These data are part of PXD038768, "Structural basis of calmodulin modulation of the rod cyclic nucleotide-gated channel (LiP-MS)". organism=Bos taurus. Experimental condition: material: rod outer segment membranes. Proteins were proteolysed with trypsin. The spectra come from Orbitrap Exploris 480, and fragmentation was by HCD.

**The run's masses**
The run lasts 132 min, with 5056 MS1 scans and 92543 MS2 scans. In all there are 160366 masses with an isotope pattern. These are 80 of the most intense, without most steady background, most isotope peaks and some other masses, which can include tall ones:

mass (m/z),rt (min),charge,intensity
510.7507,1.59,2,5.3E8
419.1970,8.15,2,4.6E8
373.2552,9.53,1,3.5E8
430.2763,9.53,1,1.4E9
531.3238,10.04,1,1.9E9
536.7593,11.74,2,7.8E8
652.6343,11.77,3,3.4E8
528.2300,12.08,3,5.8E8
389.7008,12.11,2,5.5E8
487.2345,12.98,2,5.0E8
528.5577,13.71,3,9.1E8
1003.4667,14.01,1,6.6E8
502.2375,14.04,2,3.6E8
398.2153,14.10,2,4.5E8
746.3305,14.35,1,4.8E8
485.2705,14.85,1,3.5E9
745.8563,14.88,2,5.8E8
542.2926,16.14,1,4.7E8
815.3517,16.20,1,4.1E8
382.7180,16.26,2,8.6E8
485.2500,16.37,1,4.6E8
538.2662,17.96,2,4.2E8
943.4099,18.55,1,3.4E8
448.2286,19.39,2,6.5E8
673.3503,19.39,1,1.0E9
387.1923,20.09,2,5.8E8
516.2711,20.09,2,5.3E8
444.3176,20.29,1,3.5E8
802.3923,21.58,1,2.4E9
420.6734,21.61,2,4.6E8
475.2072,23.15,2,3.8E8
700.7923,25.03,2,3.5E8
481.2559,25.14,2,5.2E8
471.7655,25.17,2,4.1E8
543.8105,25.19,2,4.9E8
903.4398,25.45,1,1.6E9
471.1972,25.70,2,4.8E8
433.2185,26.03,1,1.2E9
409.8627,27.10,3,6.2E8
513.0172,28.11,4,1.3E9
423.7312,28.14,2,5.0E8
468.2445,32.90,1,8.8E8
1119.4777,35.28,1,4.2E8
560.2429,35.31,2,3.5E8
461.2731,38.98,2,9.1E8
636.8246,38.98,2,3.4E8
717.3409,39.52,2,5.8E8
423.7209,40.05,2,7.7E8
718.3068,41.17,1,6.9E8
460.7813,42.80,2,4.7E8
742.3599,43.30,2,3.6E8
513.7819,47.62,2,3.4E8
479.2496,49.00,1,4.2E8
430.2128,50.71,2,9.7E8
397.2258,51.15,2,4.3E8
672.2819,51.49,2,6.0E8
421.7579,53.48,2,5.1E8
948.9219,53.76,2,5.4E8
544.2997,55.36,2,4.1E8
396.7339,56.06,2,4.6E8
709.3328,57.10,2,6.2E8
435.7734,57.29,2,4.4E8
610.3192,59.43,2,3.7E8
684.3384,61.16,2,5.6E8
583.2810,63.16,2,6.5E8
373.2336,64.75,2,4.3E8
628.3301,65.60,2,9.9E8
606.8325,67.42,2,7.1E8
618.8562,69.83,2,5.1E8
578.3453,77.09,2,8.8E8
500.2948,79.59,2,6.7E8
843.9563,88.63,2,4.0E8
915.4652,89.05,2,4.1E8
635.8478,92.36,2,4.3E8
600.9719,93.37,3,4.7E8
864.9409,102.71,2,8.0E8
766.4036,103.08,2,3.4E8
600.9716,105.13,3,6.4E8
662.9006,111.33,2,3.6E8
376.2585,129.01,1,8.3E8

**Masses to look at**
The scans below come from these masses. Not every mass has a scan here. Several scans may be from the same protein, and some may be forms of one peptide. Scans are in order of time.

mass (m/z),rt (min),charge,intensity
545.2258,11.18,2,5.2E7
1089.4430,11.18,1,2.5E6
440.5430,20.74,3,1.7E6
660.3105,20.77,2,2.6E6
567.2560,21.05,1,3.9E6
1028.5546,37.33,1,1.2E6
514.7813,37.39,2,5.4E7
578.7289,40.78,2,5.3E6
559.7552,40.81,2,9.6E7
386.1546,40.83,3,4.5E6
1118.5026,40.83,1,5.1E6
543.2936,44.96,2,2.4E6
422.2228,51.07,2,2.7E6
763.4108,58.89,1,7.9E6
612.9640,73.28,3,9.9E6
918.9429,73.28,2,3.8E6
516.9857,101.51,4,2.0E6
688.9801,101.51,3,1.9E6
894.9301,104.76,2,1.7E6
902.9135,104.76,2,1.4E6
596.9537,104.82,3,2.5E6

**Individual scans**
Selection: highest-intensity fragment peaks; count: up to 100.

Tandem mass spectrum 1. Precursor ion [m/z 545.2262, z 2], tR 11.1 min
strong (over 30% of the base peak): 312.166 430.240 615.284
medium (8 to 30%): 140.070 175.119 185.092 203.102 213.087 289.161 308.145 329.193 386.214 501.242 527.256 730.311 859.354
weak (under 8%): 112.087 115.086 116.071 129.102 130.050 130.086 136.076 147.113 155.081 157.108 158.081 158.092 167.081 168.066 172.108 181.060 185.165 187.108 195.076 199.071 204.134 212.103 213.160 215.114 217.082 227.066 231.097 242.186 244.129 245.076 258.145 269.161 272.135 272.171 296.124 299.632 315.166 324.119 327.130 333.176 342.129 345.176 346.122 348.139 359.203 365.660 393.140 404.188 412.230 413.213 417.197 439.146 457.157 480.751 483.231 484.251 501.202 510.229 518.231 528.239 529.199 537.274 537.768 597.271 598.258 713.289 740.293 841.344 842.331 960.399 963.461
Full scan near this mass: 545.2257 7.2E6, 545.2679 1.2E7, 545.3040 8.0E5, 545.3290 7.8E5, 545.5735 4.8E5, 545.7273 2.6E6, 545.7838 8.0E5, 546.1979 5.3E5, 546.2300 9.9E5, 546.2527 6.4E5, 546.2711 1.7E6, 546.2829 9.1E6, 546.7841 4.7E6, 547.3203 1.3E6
Peak identities:
m/z 112.087: immonium R-NH3
m/z 157.108: y1-H2O
m/z 158.092: y1-NH3
m/z 175.119: y1
m/z 203.102: a2
m/z 213.087: b2-H2O
m/z 231.097: b2
m/z 272.135: y2-NH3
m/z 289.161: y2
m/z 299.632: y5-NH3 2+
m/z 308.145: y5 2+
m/z 327.130: internal-DPN
m/z 342.129: b3-H2O
m/z 346.122: internal-TED
m/z 365.660: y6 2+
m/z 404.188: y3
m/z 457.157: b4-H2O
m/z 501.202: y4-NH3
m/z 518.231: y4
m/z 597.271: y5-H2O
m/z 598.258: y5-NH3
m/z 615.284: y5
m/z 713.289: y6-NH3
m/z 730.311: y6
m/z 841.344: y7-H2O
m/z 842.331: y7-NH3
m/z 859.354: y7
m/z 960.399: y8
Ranked matches:
1) ETEDPNDNR (99%)

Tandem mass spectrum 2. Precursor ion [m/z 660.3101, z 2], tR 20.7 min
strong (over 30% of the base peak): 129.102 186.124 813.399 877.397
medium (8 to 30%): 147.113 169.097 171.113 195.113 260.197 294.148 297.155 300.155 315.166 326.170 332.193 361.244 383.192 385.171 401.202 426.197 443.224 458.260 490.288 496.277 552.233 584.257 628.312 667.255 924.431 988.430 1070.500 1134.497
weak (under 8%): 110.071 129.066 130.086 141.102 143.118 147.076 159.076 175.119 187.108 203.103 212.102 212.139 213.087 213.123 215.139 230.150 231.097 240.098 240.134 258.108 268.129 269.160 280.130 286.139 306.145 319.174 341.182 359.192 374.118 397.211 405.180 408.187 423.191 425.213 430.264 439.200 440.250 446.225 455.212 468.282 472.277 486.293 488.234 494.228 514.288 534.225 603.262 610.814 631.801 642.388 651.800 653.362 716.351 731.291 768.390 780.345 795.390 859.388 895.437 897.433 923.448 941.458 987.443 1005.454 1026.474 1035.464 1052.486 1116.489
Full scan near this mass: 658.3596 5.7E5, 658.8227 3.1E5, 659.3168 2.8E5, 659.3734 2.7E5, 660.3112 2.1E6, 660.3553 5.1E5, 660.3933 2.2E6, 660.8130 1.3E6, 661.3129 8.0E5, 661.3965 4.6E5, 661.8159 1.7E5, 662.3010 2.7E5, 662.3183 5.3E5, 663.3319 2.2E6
Peak identities:
m/z 129.102: y1-H2O
m/z 130.086: y1-NH3
m/z 147.113: y1
m/z 169.097: b2-NH3
m/z 186.124: b2
m/z 230.150: y2-CH4SO
m/z 294.148: y2
m/z 297.155: b3-H2O
m/z 315.166: b3
m/z 326.170: internal-PLD
m/z 359.192: y3-CH4SO
m/z 374.118: internal-DEE
m/z 405.180: y3-H2O
m/z 423.191: y3
m/z 425.213: b4-H2O
m/z 426.197: b4-NH3
m/z 439.200: y7 2+
m/z 443.224: b4
m/z 455.212: internal-PLDE
m/z 488.234: y4-CH4SO
m/z 494.228: y8-H2O 2+
m/z 534.225: y4-H2O
m/z 552.233: y4
m/z 584.257: internal-PLDEE
m/z 603.262: y5-CH4SO
m/z 628.312: p-CH4SO 2+
m/z 631.801: y10 2+
m/z 651.800: p-NH3 2+
m/z 653.362: b6
m/z 667.255: y5
m/z 716.351: y6-CH4SO
m/z 731.291: internal-PLDEEM(+15.99)
m/z 768.390: b7
m/z 780.345: y6
m/z 813.399: y7-CH4SO
m/z 859.388: y7-H2O
m/z 877.397: y7
m/z 897.433: b8
m/z 941.458: y8-CH4SO
m/z 987.443: y8-H2O
m/z 988.430: y8-NH3
m/z 1005.454: y8
m/z 1026.474: b9
m/z 1070.500: y9-CH4SO
m/z 1116.489: y9-H2O
m/z 1134.497: y9
Ranked matches:
1) GKEQPLDEEM(+15.99)K (99%)

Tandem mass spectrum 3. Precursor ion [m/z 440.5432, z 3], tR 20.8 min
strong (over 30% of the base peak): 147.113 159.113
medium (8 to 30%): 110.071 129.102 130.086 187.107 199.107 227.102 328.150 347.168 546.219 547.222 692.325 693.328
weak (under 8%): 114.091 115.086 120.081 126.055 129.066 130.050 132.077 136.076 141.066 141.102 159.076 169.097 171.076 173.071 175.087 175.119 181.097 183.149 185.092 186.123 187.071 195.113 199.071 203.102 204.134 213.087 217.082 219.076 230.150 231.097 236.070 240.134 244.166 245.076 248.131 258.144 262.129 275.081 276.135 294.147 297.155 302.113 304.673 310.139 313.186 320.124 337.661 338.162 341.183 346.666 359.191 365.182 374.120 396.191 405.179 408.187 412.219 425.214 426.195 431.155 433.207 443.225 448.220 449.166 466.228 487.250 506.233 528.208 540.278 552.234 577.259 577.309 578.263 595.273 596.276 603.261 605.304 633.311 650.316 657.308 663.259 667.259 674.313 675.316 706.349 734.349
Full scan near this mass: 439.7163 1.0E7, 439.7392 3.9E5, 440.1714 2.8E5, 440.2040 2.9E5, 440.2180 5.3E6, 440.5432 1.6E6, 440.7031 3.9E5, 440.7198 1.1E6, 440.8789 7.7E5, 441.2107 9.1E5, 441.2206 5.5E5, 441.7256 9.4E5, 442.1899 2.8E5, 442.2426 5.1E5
The same neutral mass as scan 2, at another charge and at about the same time. The peaks in common include that scan's b2, b4, y1, y2, y4 and y5.
Peak identities:
m/z 129.102: y1-H2O
m/z 130.086: y1-NH3
m/z 147.113: y1
m/z 169.097: b2-NH3
m/z 186.123: b2
m/z 230.150: y2-CH4SO
m/z 262.129: b5-NH3 2+
m/z 276.135: y2-H2O
m/z 294.147: y2
m/z 297.155: b3-H2O
m/z 359.191: y3-CH4SO
m/z 405.179: y3-H2O
m/z 425.214: b4-H2O
m/z 426.195: b4-NH3
m/z 443.225: b4
m/z 540.278: b5
m/z 552.234: y4
m/z 603.261: y5-CH4SO
m/z 667.259: y5
Ranked matches:
1) GKEQPLDEEM(+15.99)K (99%)

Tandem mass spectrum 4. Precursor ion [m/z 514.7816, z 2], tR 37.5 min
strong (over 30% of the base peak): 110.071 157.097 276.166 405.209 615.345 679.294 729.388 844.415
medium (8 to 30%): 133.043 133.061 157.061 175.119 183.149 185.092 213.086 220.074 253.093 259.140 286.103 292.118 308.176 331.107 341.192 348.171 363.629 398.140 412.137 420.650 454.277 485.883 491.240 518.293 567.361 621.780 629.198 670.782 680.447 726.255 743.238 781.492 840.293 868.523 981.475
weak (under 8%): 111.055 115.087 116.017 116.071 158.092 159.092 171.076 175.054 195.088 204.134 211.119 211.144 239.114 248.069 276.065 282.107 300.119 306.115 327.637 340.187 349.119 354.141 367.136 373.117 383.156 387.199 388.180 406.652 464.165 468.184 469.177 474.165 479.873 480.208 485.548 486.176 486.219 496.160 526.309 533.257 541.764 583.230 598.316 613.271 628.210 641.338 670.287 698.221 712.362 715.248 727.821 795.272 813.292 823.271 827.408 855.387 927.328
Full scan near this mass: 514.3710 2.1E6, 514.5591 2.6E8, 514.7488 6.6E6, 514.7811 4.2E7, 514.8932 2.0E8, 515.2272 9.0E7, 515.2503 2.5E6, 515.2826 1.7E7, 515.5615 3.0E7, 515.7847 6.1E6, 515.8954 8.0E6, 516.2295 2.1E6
Peak identities:
m/z 110.071: immonium H
m/z 133.043: a1
m/z 204.134: y2
m/z 220.074: a2
m/z 248.069: b2
m/z 331.107: b3-H2O
m/z 341.192: y3
m/z 349.119: b3
m/z 454.277: y4
m/z 567.361: y5
m/z 680.447: y6
m/z 781.492: y7
m/z 868.523: y8
Ranked matches:
1) C(+57.02)STILLHGK (90%)
Probably co-isolated: SPDC(+57.02)THDNPLETR [z=3] - y1 175.119, b2 185.092, y2 276.166, b3 300.119, y3 405.209, y4 518.293, y5 615.345, y6 729.388, y7 844.415, b8 927.328, y8 981.475

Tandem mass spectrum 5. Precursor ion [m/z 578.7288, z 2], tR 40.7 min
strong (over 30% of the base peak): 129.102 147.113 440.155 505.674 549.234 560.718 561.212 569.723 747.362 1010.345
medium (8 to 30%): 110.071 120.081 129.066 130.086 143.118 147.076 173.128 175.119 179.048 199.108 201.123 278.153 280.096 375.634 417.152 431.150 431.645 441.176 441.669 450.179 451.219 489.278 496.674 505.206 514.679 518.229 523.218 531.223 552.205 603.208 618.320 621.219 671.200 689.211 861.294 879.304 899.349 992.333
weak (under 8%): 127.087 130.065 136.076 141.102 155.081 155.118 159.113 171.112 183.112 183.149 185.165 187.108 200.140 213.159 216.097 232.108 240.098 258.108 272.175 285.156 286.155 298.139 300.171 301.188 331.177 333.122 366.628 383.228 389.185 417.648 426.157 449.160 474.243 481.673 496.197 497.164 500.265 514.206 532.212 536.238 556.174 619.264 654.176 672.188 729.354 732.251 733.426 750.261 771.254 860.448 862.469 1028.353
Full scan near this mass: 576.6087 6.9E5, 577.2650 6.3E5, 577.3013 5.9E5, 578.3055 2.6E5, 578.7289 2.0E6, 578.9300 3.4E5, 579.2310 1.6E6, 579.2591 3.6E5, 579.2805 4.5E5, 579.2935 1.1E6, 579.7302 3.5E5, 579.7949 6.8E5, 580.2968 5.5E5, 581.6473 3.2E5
Peak identities:
m/z 129.102: y1-H2O
m/z 130.086: y1-NH3
m/z 147.113: y1
m/z 240.098: b2-H2O
m/z 258.108: b2
m/z 278.153: y2
m/z 389.185: y3-H2O
m/z 441.176: y7-H2O 2+
m/z 441.669: y7-NH3 2+
m/z 450.179: y7 2+
m/z 451.219: b4-NH3
m/z 505.206: y8-H2O 2+
m/z 514.206: y8 2+
m/z 518.229: y4-H2O
m/z 536.238: y4
m/z 569.723: p-H2O 2+
m/z 603.208: b5-H2O
m/z 621.219: b5
m/z 671.200: y5-H2O
m/z 672.188: y5-NH3
m/z 689.211: y5
m/z 732.251: b6-H2O
m/z 750.261: b6
m/z 861.294: b7-H2O
m/z 879.304: b7
m/z 899.349: y7
m/z 992.333: b8-H2O
m/z 1010.345: b8
Ranked matches:
1) EQPLDEEMK with a calcium ion in place of two protons (+37.947 Da) (unlocalised) (90%)

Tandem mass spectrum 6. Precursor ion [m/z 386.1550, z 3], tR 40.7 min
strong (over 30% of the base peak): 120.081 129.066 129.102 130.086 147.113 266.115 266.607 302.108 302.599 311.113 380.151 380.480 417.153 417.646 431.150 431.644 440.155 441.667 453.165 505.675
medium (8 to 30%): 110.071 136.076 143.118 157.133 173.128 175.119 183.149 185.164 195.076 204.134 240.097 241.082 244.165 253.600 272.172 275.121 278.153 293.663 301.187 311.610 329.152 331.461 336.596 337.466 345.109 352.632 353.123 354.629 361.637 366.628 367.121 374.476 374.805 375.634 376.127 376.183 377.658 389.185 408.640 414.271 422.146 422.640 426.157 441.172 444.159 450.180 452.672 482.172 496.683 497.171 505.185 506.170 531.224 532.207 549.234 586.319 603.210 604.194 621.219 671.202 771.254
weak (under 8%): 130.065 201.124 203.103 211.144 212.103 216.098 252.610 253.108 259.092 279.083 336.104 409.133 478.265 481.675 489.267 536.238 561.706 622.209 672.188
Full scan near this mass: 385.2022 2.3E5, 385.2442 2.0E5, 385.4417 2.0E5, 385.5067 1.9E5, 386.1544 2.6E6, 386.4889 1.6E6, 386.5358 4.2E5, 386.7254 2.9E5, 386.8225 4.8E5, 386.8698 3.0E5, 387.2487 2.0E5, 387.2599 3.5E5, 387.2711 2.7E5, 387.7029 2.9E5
The same neutral mass as scan 5, at another charge and at about the same time. Recurring here: scan 5's b5, y1, y2, y4 and y7 2+.
Peak identities:
m/z 129.102: y1-H2O
m/z 130.086: y1-NH3
m/z 147.113: y1
m/z 240.097: b2-H2O
m/z 241.082: b2-NH3
m/z 278.153: y2
m/z 336.104: y5-H2O 2+
m/z 336.596: y5-NH3 2+
m/z 345.109: y5 2+
m/z 380.151: p-H2O 3+
m/z 380.480: p-NH3 3+
m/z 389.185: y3-H2O
m/z 441.172: y7-H2O 2+
m/z 441.667: y7-NH3 2+
m/z 450.180: y7 2+
m/z 536.238: y4
m/z 603.210: b5-H2O
m/z 604.194: b5-NH3
m/z 621.219: b5
m/z 671.202: y5-H2O
m/z 672.188: y5-NH3
Ranked matches:
1) EQPLDEEMK plus a calcium ion in place of two protons (+37.947 Da), site not determined (90%)

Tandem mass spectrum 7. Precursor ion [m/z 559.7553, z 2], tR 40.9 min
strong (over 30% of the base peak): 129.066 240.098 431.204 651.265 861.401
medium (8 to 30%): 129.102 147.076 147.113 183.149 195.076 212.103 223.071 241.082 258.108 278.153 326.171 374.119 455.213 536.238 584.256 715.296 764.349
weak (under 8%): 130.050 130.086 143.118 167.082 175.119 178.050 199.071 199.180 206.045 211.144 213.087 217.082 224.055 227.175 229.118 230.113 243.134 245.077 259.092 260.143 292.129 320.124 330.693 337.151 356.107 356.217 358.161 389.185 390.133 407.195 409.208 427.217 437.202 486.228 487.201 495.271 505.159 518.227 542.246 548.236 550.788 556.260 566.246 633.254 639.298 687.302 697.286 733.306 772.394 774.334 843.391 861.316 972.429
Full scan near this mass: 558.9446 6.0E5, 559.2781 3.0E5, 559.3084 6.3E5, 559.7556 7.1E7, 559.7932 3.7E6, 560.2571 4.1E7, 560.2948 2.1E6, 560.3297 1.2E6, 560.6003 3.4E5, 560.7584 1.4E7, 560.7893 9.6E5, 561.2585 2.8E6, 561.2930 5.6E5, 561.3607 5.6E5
Against scan 5, this peptide measures about 37.95 Da lighter. The peaks in common include scan 5's b2, y1, y2 and y4. Shifted by that mass, divided by the ion's charge: scan 5's y5 to 651.265, y7 to 861.401, y7 2+ to 431.204.
Peak identities:
m/z 129.102: y1-H2O
m/z 130.086: y1-NH3
m/z 147.113: y1
m/z 183.149: internal-PL-CO
m/z 211.144: internal-PL
m/z 217.082: internal-DE-CO
m/z 229.118: internal-LD
m/z 230.113: a2
m/z 240.098: b2-H2O
m/z 241.082: b2-NH3
m/z 245.077: internal-DE
m/z 258.108: b2
m/z 259.092: internal-EE
m/z 260.143: y2-H2O
m/z 278.153: y2
m/z 326.171: internal-PLD
m/z 337.151: b3-H2O
m/z 356.107: internal-DEE-H2O
m/z 358.161: internal-LDE
m/z 374.119: internal-DEE
m/z 389.185: y3-H2O
m/z 390.133: internal-EEM
m/z 407.195: y3
m/z 431.204: y7 2+
m/z 455.213: internal-PLDE
m/z 486.228: y8-H2O 2+
m/z 487.201: internal-LDEE
m/z 505.159: internal-DEEM
m/z 518.227: y4-H2O
m/z 536.238: y4
m/z 566.246: b5-NH3
m/z 584.256: internal-PLDEE
m/z 633.254: y5-H2O
m/z 651.265: y5
m/z 715.296: internal-PLDEEM
m/z 764.349: y6
m/z 843.391: y7-H2O
m/z 861.401: y7
m/z 972.429: y8-NH3
Ranked matches:
1) EQPLDEEMK (99%)

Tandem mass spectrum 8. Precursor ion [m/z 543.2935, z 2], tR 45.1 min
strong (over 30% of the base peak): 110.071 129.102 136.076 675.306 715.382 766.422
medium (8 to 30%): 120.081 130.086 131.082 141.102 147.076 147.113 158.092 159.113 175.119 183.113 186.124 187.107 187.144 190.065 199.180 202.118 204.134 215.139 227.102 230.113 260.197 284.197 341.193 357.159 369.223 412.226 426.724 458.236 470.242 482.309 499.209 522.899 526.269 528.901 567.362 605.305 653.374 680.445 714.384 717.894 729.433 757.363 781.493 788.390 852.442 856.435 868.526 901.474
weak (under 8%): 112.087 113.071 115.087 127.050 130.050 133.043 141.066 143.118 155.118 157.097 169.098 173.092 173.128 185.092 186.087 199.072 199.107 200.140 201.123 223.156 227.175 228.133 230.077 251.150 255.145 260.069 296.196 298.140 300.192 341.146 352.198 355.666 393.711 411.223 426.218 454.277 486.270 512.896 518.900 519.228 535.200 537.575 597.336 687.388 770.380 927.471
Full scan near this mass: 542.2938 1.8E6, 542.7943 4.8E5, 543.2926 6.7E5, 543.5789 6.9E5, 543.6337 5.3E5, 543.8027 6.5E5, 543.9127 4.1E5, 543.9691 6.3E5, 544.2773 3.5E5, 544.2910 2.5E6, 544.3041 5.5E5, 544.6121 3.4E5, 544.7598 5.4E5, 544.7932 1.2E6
Relative to scan 4, the neutral mass is about 57.02 Da heavier. Recurring here: that scan's y2, y3, y4, y5, y6, y7 and y8.
Peak identities:
m/z 110.071: immonium H
m/z 129.102: y1-H2O
m/z 130.086: y1-NH3
m/z 133.043: immonium C(cam)
m/z 147.113: y1
m/z 186.124: y2-H2O
m/z 187.107: y2-NH3
m/z 190.065: a1
m/z 204.134: y2
m/z 341.193: y3
m/z 454.277: y4
m/z 470.242: b8 2+
m/z 519.228: b4
m/z 567.362: y5
m/z 680.445: y6
m/z 781.493: y7
m/z 868.526: y8
Ranked matches:
1) (+57.02)-C(+57.02)STILLHGK (75%)

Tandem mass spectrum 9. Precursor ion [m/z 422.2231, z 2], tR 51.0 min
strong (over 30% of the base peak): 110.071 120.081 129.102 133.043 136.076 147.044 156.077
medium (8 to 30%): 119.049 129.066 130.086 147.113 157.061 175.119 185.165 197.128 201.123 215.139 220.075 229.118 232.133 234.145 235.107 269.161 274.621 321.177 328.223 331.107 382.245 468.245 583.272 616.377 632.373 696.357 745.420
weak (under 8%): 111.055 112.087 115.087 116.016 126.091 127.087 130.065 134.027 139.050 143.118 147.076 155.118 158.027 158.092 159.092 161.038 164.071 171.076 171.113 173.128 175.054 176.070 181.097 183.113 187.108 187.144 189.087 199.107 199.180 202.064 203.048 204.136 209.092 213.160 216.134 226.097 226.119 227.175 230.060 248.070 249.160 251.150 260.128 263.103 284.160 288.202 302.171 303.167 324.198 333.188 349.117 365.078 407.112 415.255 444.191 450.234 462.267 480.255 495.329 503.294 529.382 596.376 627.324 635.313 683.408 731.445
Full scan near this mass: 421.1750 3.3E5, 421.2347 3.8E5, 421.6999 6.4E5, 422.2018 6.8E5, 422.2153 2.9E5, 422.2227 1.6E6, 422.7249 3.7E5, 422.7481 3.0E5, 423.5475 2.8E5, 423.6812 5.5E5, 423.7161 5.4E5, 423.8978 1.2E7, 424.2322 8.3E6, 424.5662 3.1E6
Compared with scan 4, this peptide measures about 185.12 Da lighter. Recurring here: scan 4's b2 and b3. Shifted by that mass: scan 4's y3 to 156.077 (y1 here), y4 to 269.161 (y2 here), y5 to 382.245 (y3 here), y6 to 495.329 (y4 here), y7 to 596.376 (y5 here).
Peak identities:
m/z 110.071: immonium H
m/z 133.043: a1
m/z 156.077: y1
m/z 220.075: a2
m/z 230.060: b2-H2O
m/z 248.070: b2
m/z 251.150: y2-H2O
m/z 269.161: y2
m/z 284.160: internal-STI-H2O
m/z 302.171: internal-STI
m/z 328.223: internal-TIL
m/z 331.107: b3-H2O
m/z 349.117: b3
m/z 382.245: y3
m/z 415.255: internal-STIL
m/z 444.191: b4-H2O
m/z 495.329: y4
m/z 596.376: y5
m/z 683.408: y6
Ranked matches:
1) C(+57.02)STILLH (99%)

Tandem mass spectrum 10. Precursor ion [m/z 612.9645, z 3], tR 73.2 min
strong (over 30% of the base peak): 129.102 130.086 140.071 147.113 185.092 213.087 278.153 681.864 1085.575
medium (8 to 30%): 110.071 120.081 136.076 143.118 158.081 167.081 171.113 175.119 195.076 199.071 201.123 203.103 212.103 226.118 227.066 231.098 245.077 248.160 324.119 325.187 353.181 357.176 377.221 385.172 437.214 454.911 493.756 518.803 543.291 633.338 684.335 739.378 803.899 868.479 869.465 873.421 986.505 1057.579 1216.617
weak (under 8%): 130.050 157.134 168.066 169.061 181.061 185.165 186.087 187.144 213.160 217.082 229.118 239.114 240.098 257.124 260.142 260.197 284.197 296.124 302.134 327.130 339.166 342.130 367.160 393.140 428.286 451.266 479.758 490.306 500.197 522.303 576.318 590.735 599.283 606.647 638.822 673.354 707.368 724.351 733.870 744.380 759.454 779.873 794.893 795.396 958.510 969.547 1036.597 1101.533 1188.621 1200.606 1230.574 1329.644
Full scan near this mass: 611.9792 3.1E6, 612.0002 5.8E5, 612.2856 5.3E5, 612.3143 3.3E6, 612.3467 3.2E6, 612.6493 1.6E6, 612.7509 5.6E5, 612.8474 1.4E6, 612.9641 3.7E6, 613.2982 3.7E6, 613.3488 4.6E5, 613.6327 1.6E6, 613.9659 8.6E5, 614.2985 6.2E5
Against scan 1, this peptide measures about 747.43 Da heavier. Recurring here: scan 1's b2. Shifted by that mass, divided by the ion's charge: that scan's y2 to 1036.597 (y8 here), y5 2+ to 681.864 (y11 2+ here), y6 2+ to 739.378 (y12 2+ here).
Peak identities:
m/z 129.102: y1-H2O
m/z 130.086: y1-NH3
m/z 136.076: immonium Y
m/z 147.113: y1
m/z 203.103: a2
m/z 213.087: b2-H2O
m/z 231.098: b2
m/z 260.142: y2-H2O
m/z 278.153: y2
m/z 327.130: internal-DPN
m/z 342.130: b3-H2O
m/z 377.221: y3
m/z 490.306: y4
m/z 518.803: y8 2+
m/z 576.318: y9 2+
m/z 633.338: y10 2+
m/z 673.354: y11-NH3 2+
m/z 681.864: y11 2+
m/z 739.378: y12 2+
m/z 794.893: y13-H2O 2+
m/z 795.396: y13-H2O 2+ isotope
m/z 803.899: y13 2+
m/z 1036.597: y8
Ranked matches:
1) ETEDPNDNRYLLVMK (99%)

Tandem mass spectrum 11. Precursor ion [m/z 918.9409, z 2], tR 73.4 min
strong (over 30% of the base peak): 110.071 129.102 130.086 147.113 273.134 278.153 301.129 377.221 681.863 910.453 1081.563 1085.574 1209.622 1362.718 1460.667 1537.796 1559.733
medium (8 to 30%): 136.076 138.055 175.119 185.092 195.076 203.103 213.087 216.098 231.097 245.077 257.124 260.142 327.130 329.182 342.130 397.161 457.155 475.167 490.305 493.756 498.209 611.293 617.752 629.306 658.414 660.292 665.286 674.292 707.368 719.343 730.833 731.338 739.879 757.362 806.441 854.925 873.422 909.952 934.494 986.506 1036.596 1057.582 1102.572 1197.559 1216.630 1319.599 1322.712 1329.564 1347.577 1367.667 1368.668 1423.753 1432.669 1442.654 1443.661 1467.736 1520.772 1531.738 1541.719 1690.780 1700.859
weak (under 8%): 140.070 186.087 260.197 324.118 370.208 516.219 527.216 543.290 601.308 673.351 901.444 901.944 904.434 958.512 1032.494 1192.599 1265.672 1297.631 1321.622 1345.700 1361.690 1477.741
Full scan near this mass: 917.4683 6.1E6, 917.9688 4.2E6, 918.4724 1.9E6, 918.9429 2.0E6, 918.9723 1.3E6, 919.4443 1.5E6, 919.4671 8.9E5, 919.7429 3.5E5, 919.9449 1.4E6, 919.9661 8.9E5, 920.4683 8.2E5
The same neutral mass as scan 10, in a different charge state and at about the same time. Recurring here: scan 10's b2, y1, y2, y3, y4, y8 and y11 2+.
Peak identities:
m/z 129.102: y1-H2O
m/z 130.086: y1-NH3
m/z 136.076: immonium Y
m/z 147.113: y1
m/z 203.103: a2
m/z 213.087: b2-H2O
m/z 231.097: b2
m/z 245.077: internal-ED
m/z 260.142: y2-H2O
m/z 278.153: y2
m/z 327.130: internal-DPN
m/z 342.130: b3-H2O
m/z 377.221: y3
m/z 457.155: b4-H2O
m/z 475.167: b4
m/z 490.305: y4
m/z 527.216: b9-H2O 2+
m/z 617.752: b10 2+
m/z 665.286: b11-H2O 2+
m/z 673.351: y11-NH3 2+
m/z 674.292: b11 2+
m/z 681.863: y11 2+
m/z 730.833: b12 2+
m/z 731.338: b12 2+ isotope
m/z 1036.596: y8
m/z 1265.672: y10
m/z 1329.564: b11-H2O
m/z 1345.700: y11-NH3
m/z 1347.577: b11
m/z 1362.718: y11
m/z 1432.669: a12
m/z 1442.654: b12-H2O
m/z 1443.661: b12-H2O isotope
m/z 1460.667: b12
m/z 1477.741: y12
m/z 1531.738: a13
m/z 1541.719: b13-H2O
m/z 1559.733: b13
m/z 1690.780: b14
Ranked matches:
1) ETEDPNDNRYLLVMK (99%)

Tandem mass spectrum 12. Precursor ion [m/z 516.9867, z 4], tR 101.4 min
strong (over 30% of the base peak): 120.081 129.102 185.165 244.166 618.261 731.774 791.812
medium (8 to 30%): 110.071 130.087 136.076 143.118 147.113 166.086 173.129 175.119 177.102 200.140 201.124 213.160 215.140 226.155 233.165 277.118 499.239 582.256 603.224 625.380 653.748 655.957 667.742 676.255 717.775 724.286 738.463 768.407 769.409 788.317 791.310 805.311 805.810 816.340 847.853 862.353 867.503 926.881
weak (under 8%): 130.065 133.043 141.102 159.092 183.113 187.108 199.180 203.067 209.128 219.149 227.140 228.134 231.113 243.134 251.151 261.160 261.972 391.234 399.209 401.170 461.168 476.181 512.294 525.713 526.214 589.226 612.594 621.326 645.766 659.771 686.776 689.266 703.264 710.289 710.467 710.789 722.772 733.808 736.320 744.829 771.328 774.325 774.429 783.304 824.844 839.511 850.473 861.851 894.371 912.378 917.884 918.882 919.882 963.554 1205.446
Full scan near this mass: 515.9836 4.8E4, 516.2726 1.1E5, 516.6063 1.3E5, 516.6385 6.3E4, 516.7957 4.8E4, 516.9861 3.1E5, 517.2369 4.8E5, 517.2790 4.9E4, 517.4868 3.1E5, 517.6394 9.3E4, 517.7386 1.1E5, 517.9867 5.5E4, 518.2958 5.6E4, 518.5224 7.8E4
Peak identities:
m/z 110.071: immonium H
m/z 120.081: immonium F
m/z 129.102: y1-H2O
m/z 130.087: y1-NH3
m/z 133.043: immonium C(cam)
m/z 136.076: immonium Y
m/z 147.113: y1
m/z 185.165: a2
m/z 213.160: b2
m/z 226.155: y2-H2O
m/z 227.140: y2-NH3
m/z 244.166: y2
m/z 391.234: y3
m/z 618.261: y14 3+
m/z 655.957: y15 3+
m/z 736.320: y11-NH3 2+
m/z 744.829: y11 2+
m/z 816.340: y12-NH3 2+
m/z 824.844: y12 2+
m/z 894.371: y7-H2O
m/z 912.378: y7
m/z 917.884: y14-H2O 2+
m/z 926.881: y14 2+
Ranked matches:
1) VLGFC(+57.02)HYYLPEEQFPK, carrying a potassium ion in place of a proton (+37.956 Da) at an undetermined site (90%)

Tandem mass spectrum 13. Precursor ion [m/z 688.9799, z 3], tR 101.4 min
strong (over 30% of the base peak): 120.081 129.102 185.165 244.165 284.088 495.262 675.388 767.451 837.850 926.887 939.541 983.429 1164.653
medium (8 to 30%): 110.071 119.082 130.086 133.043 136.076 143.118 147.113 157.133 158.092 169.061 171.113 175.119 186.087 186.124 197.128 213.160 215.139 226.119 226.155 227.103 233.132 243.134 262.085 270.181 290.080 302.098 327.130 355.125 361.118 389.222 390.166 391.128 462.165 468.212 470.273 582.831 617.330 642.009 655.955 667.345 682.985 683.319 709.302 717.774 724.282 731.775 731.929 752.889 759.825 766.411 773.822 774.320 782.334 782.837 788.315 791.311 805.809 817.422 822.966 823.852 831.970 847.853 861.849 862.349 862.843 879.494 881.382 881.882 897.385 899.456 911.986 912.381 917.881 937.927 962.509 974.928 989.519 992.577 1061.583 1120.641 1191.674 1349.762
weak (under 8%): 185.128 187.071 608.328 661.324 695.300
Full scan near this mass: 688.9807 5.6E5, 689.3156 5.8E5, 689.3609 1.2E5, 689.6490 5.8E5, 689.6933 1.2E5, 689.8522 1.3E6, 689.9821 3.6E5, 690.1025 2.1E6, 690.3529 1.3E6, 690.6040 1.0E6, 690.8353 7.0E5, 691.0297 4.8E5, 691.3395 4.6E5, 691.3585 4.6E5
Same neutral mass as scan 12, at another charge and at about the same time. Recurring here: scan 12's b2, y1, y2, y7, y14 2+ and y15 3+.
Peak identities:
m/z 110.071: immonium H
m/z 120.081: immonium F
m/z 129.102: y1-H2O
m/z 130.086: y1-NH3
m/z 133.043: immonium C(cam)
m/z 136.076: immonium Y
m/z 147.113: y1
m/z 185.165: a2
m/z 213.160: b2
m/z 226.155: y2-H2O
m/z 244.165: y2
m/z 270.181: b3
m/z 655.955: y15 3+
m/z 709.302: b11 2+
m/z 773.822: b12 2+
m/z 774.320: b12 2+ isotope
m/z 837.850: b13 2+
m/z 912.381: y7
m/z 917.881: y14-H2O 2+
m/z 926.887: y14 2+
m/z 974.928: y15-NH3 2+
m/z 983.429: y15 2+
Ranked matches:
1) VLGFC(+57.02)HYYLPEEQFPK, carrying a potassium ion in place of a proton (+37.956 Da) at an undetermined site (90%)

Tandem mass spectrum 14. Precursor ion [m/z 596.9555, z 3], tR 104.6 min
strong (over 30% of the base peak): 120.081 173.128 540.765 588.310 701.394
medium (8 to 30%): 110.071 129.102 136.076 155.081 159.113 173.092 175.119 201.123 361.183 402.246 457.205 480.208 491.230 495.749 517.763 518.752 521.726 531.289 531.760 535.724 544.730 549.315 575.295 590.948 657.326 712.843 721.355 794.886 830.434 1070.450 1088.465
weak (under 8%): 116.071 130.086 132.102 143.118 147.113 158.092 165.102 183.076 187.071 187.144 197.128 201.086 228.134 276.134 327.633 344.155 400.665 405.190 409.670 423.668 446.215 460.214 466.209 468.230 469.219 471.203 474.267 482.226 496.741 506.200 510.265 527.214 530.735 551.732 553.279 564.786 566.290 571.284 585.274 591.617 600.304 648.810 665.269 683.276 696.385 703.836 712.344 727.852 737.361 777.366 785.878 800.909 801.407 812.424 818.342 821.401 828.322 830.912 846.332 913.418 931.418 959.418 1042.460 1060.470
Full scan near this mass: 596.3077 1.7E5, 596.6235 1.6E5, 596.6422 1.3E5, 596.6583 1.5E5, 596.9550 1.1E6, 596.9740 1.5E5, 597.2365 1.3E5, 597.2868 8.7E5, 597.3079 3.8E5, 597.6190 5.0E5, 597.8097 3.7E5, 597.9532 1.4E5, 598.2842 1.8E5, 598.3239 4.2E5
Peak identities: no assignments
Ranked matches: no reliable match

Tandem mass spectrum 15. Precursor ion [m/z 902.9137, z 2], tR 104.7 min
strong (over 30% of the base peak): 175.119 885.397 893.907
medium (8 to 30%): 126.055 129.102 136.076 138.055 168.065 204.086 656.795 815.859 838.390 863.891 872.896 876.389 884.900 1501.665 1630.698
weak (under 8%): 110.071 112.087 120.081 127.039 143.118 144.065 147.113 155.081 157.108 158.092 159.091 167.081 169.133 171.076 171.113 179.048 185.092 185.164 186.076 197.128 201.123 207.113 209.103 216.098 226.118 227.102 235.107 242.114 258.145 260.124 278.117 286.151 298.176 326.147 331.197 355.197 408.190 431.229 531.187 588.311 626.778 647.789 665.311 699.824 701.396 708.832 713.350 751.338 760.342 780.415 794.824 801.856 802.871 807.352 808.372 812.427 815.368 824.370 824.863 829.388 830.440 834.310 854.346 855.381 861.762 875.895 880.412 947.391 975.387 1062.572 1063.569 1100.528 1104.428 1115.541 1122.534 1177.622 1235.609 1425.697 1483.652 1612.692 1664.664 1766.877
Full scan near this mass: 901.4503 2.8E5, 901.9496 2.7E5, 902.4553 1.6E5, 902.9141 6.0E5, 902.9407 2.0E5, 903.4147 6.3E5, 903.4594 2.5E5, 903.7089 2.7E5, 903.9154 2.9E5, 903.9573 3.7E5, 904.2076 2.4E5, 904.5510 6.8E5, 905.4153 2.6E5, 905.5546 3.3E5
Peak identities: no assignments
Ranked matches: no confident match

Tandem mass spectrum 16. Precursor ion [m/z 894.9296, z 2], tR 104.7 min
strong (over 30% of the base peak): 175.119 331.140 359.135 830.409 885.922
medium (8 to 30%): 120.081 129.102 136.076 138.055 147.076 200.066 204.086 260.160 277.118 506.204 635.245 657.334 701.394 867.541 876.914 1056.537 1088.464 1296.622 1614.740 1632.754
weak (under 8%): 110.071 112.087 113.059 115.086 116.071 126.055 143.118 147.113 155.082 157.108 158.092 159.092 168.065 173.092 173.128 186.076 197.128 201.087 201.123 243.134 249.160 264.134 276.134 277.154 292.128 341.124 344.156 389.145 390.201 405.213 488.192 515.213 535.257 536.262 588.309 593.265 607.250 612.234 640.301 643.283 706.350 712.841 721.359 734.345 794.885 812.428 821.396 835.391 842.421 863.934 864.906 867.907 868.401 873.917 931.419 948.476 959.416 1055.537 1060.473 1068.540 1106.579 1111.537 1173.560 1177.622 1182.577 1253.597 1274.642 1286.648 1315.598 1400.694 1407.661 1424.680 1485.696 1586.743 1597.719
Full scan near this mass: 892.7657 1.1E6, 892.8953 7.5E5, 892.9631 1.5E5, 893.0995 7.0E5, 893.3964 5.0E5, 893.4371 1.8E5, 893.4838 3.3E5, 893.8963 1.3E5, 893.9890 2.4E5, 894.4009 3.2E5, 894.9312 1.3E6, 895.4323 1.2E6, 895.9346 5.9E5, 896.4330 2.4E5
Peak identities: no assignments
Ranked matches: no reliable match

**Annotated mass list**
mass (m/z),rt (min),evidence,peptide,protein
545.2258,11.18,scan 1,ETEDPNDNR,ATP1A3
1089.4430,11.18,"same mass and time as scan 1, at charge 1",ETEDPNDNR,ATP1A3
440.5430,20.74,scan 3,GKEQPLDEEM(+15.99)K,ATP1A3
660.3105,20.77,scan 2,GKEQPLDEEM(+15.99)K,ATP1A3
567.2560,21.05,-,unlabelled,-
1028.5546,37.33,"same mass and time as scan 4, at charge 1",C(+57.02)STILLHGK,ATP1A3
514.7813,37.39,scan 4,C(+57.02)STILLHGK,ATP1A3
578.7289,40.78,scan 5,EQPLDEEMK with a calcium ion in place of two protons (+37.947 Da); the site is not settled,ATP1A3
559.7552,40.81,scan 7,EQPLDEEMK,ATP1A3
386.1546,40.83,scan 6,"EQPLDEEMK and a calcium ion in place of two protons (+37.947 Da), position not fixed by the fragments",ATP1A3
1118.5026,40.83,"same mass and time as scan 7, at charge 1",EQPLDEEMK,ATP1A3
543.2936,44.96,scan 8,(+57.02)-C(+57.02)STILLHGK (uncertain),"ATP1A3, if the peptide is right"
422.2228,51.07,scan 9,C(+57.02)STILLH,ATP1A3
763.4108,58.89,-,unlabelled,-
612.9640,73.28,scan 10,ETEDPNDNRYLLVMK,ATP1A3
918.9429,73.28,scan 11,ETEDPNDNRYLLVMK,ATP1A3
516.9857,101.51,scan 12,VLGFC(+57.02)HYYLPEEQFPK + a potassium ion in place of a proton (+37.956 Da) (site open),ATP1A3
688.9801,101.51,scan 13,VLGFC(+57.02)HYYLPEEQFPK with a potassium ion in place of a proton (+37.956 Da) (unlocalised),ATP1A3
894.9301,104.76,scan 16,unlabelled,-
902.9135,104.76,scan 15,unlabelled,-
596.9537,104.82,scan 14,unlabelled,-

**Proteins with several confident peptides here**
- Scans 1, 2, 3, 4, 5, 6, 7, 9, 10, 11, 12 and 13: 7 peptides of Sodium/potassium-transporting ATPase subunit alpha (ATP1A3, A0A3Q1N346). These scans cover residues 485-499, 509-526 and 543-558 of its 1014 residues. Scan 8 may belong here too.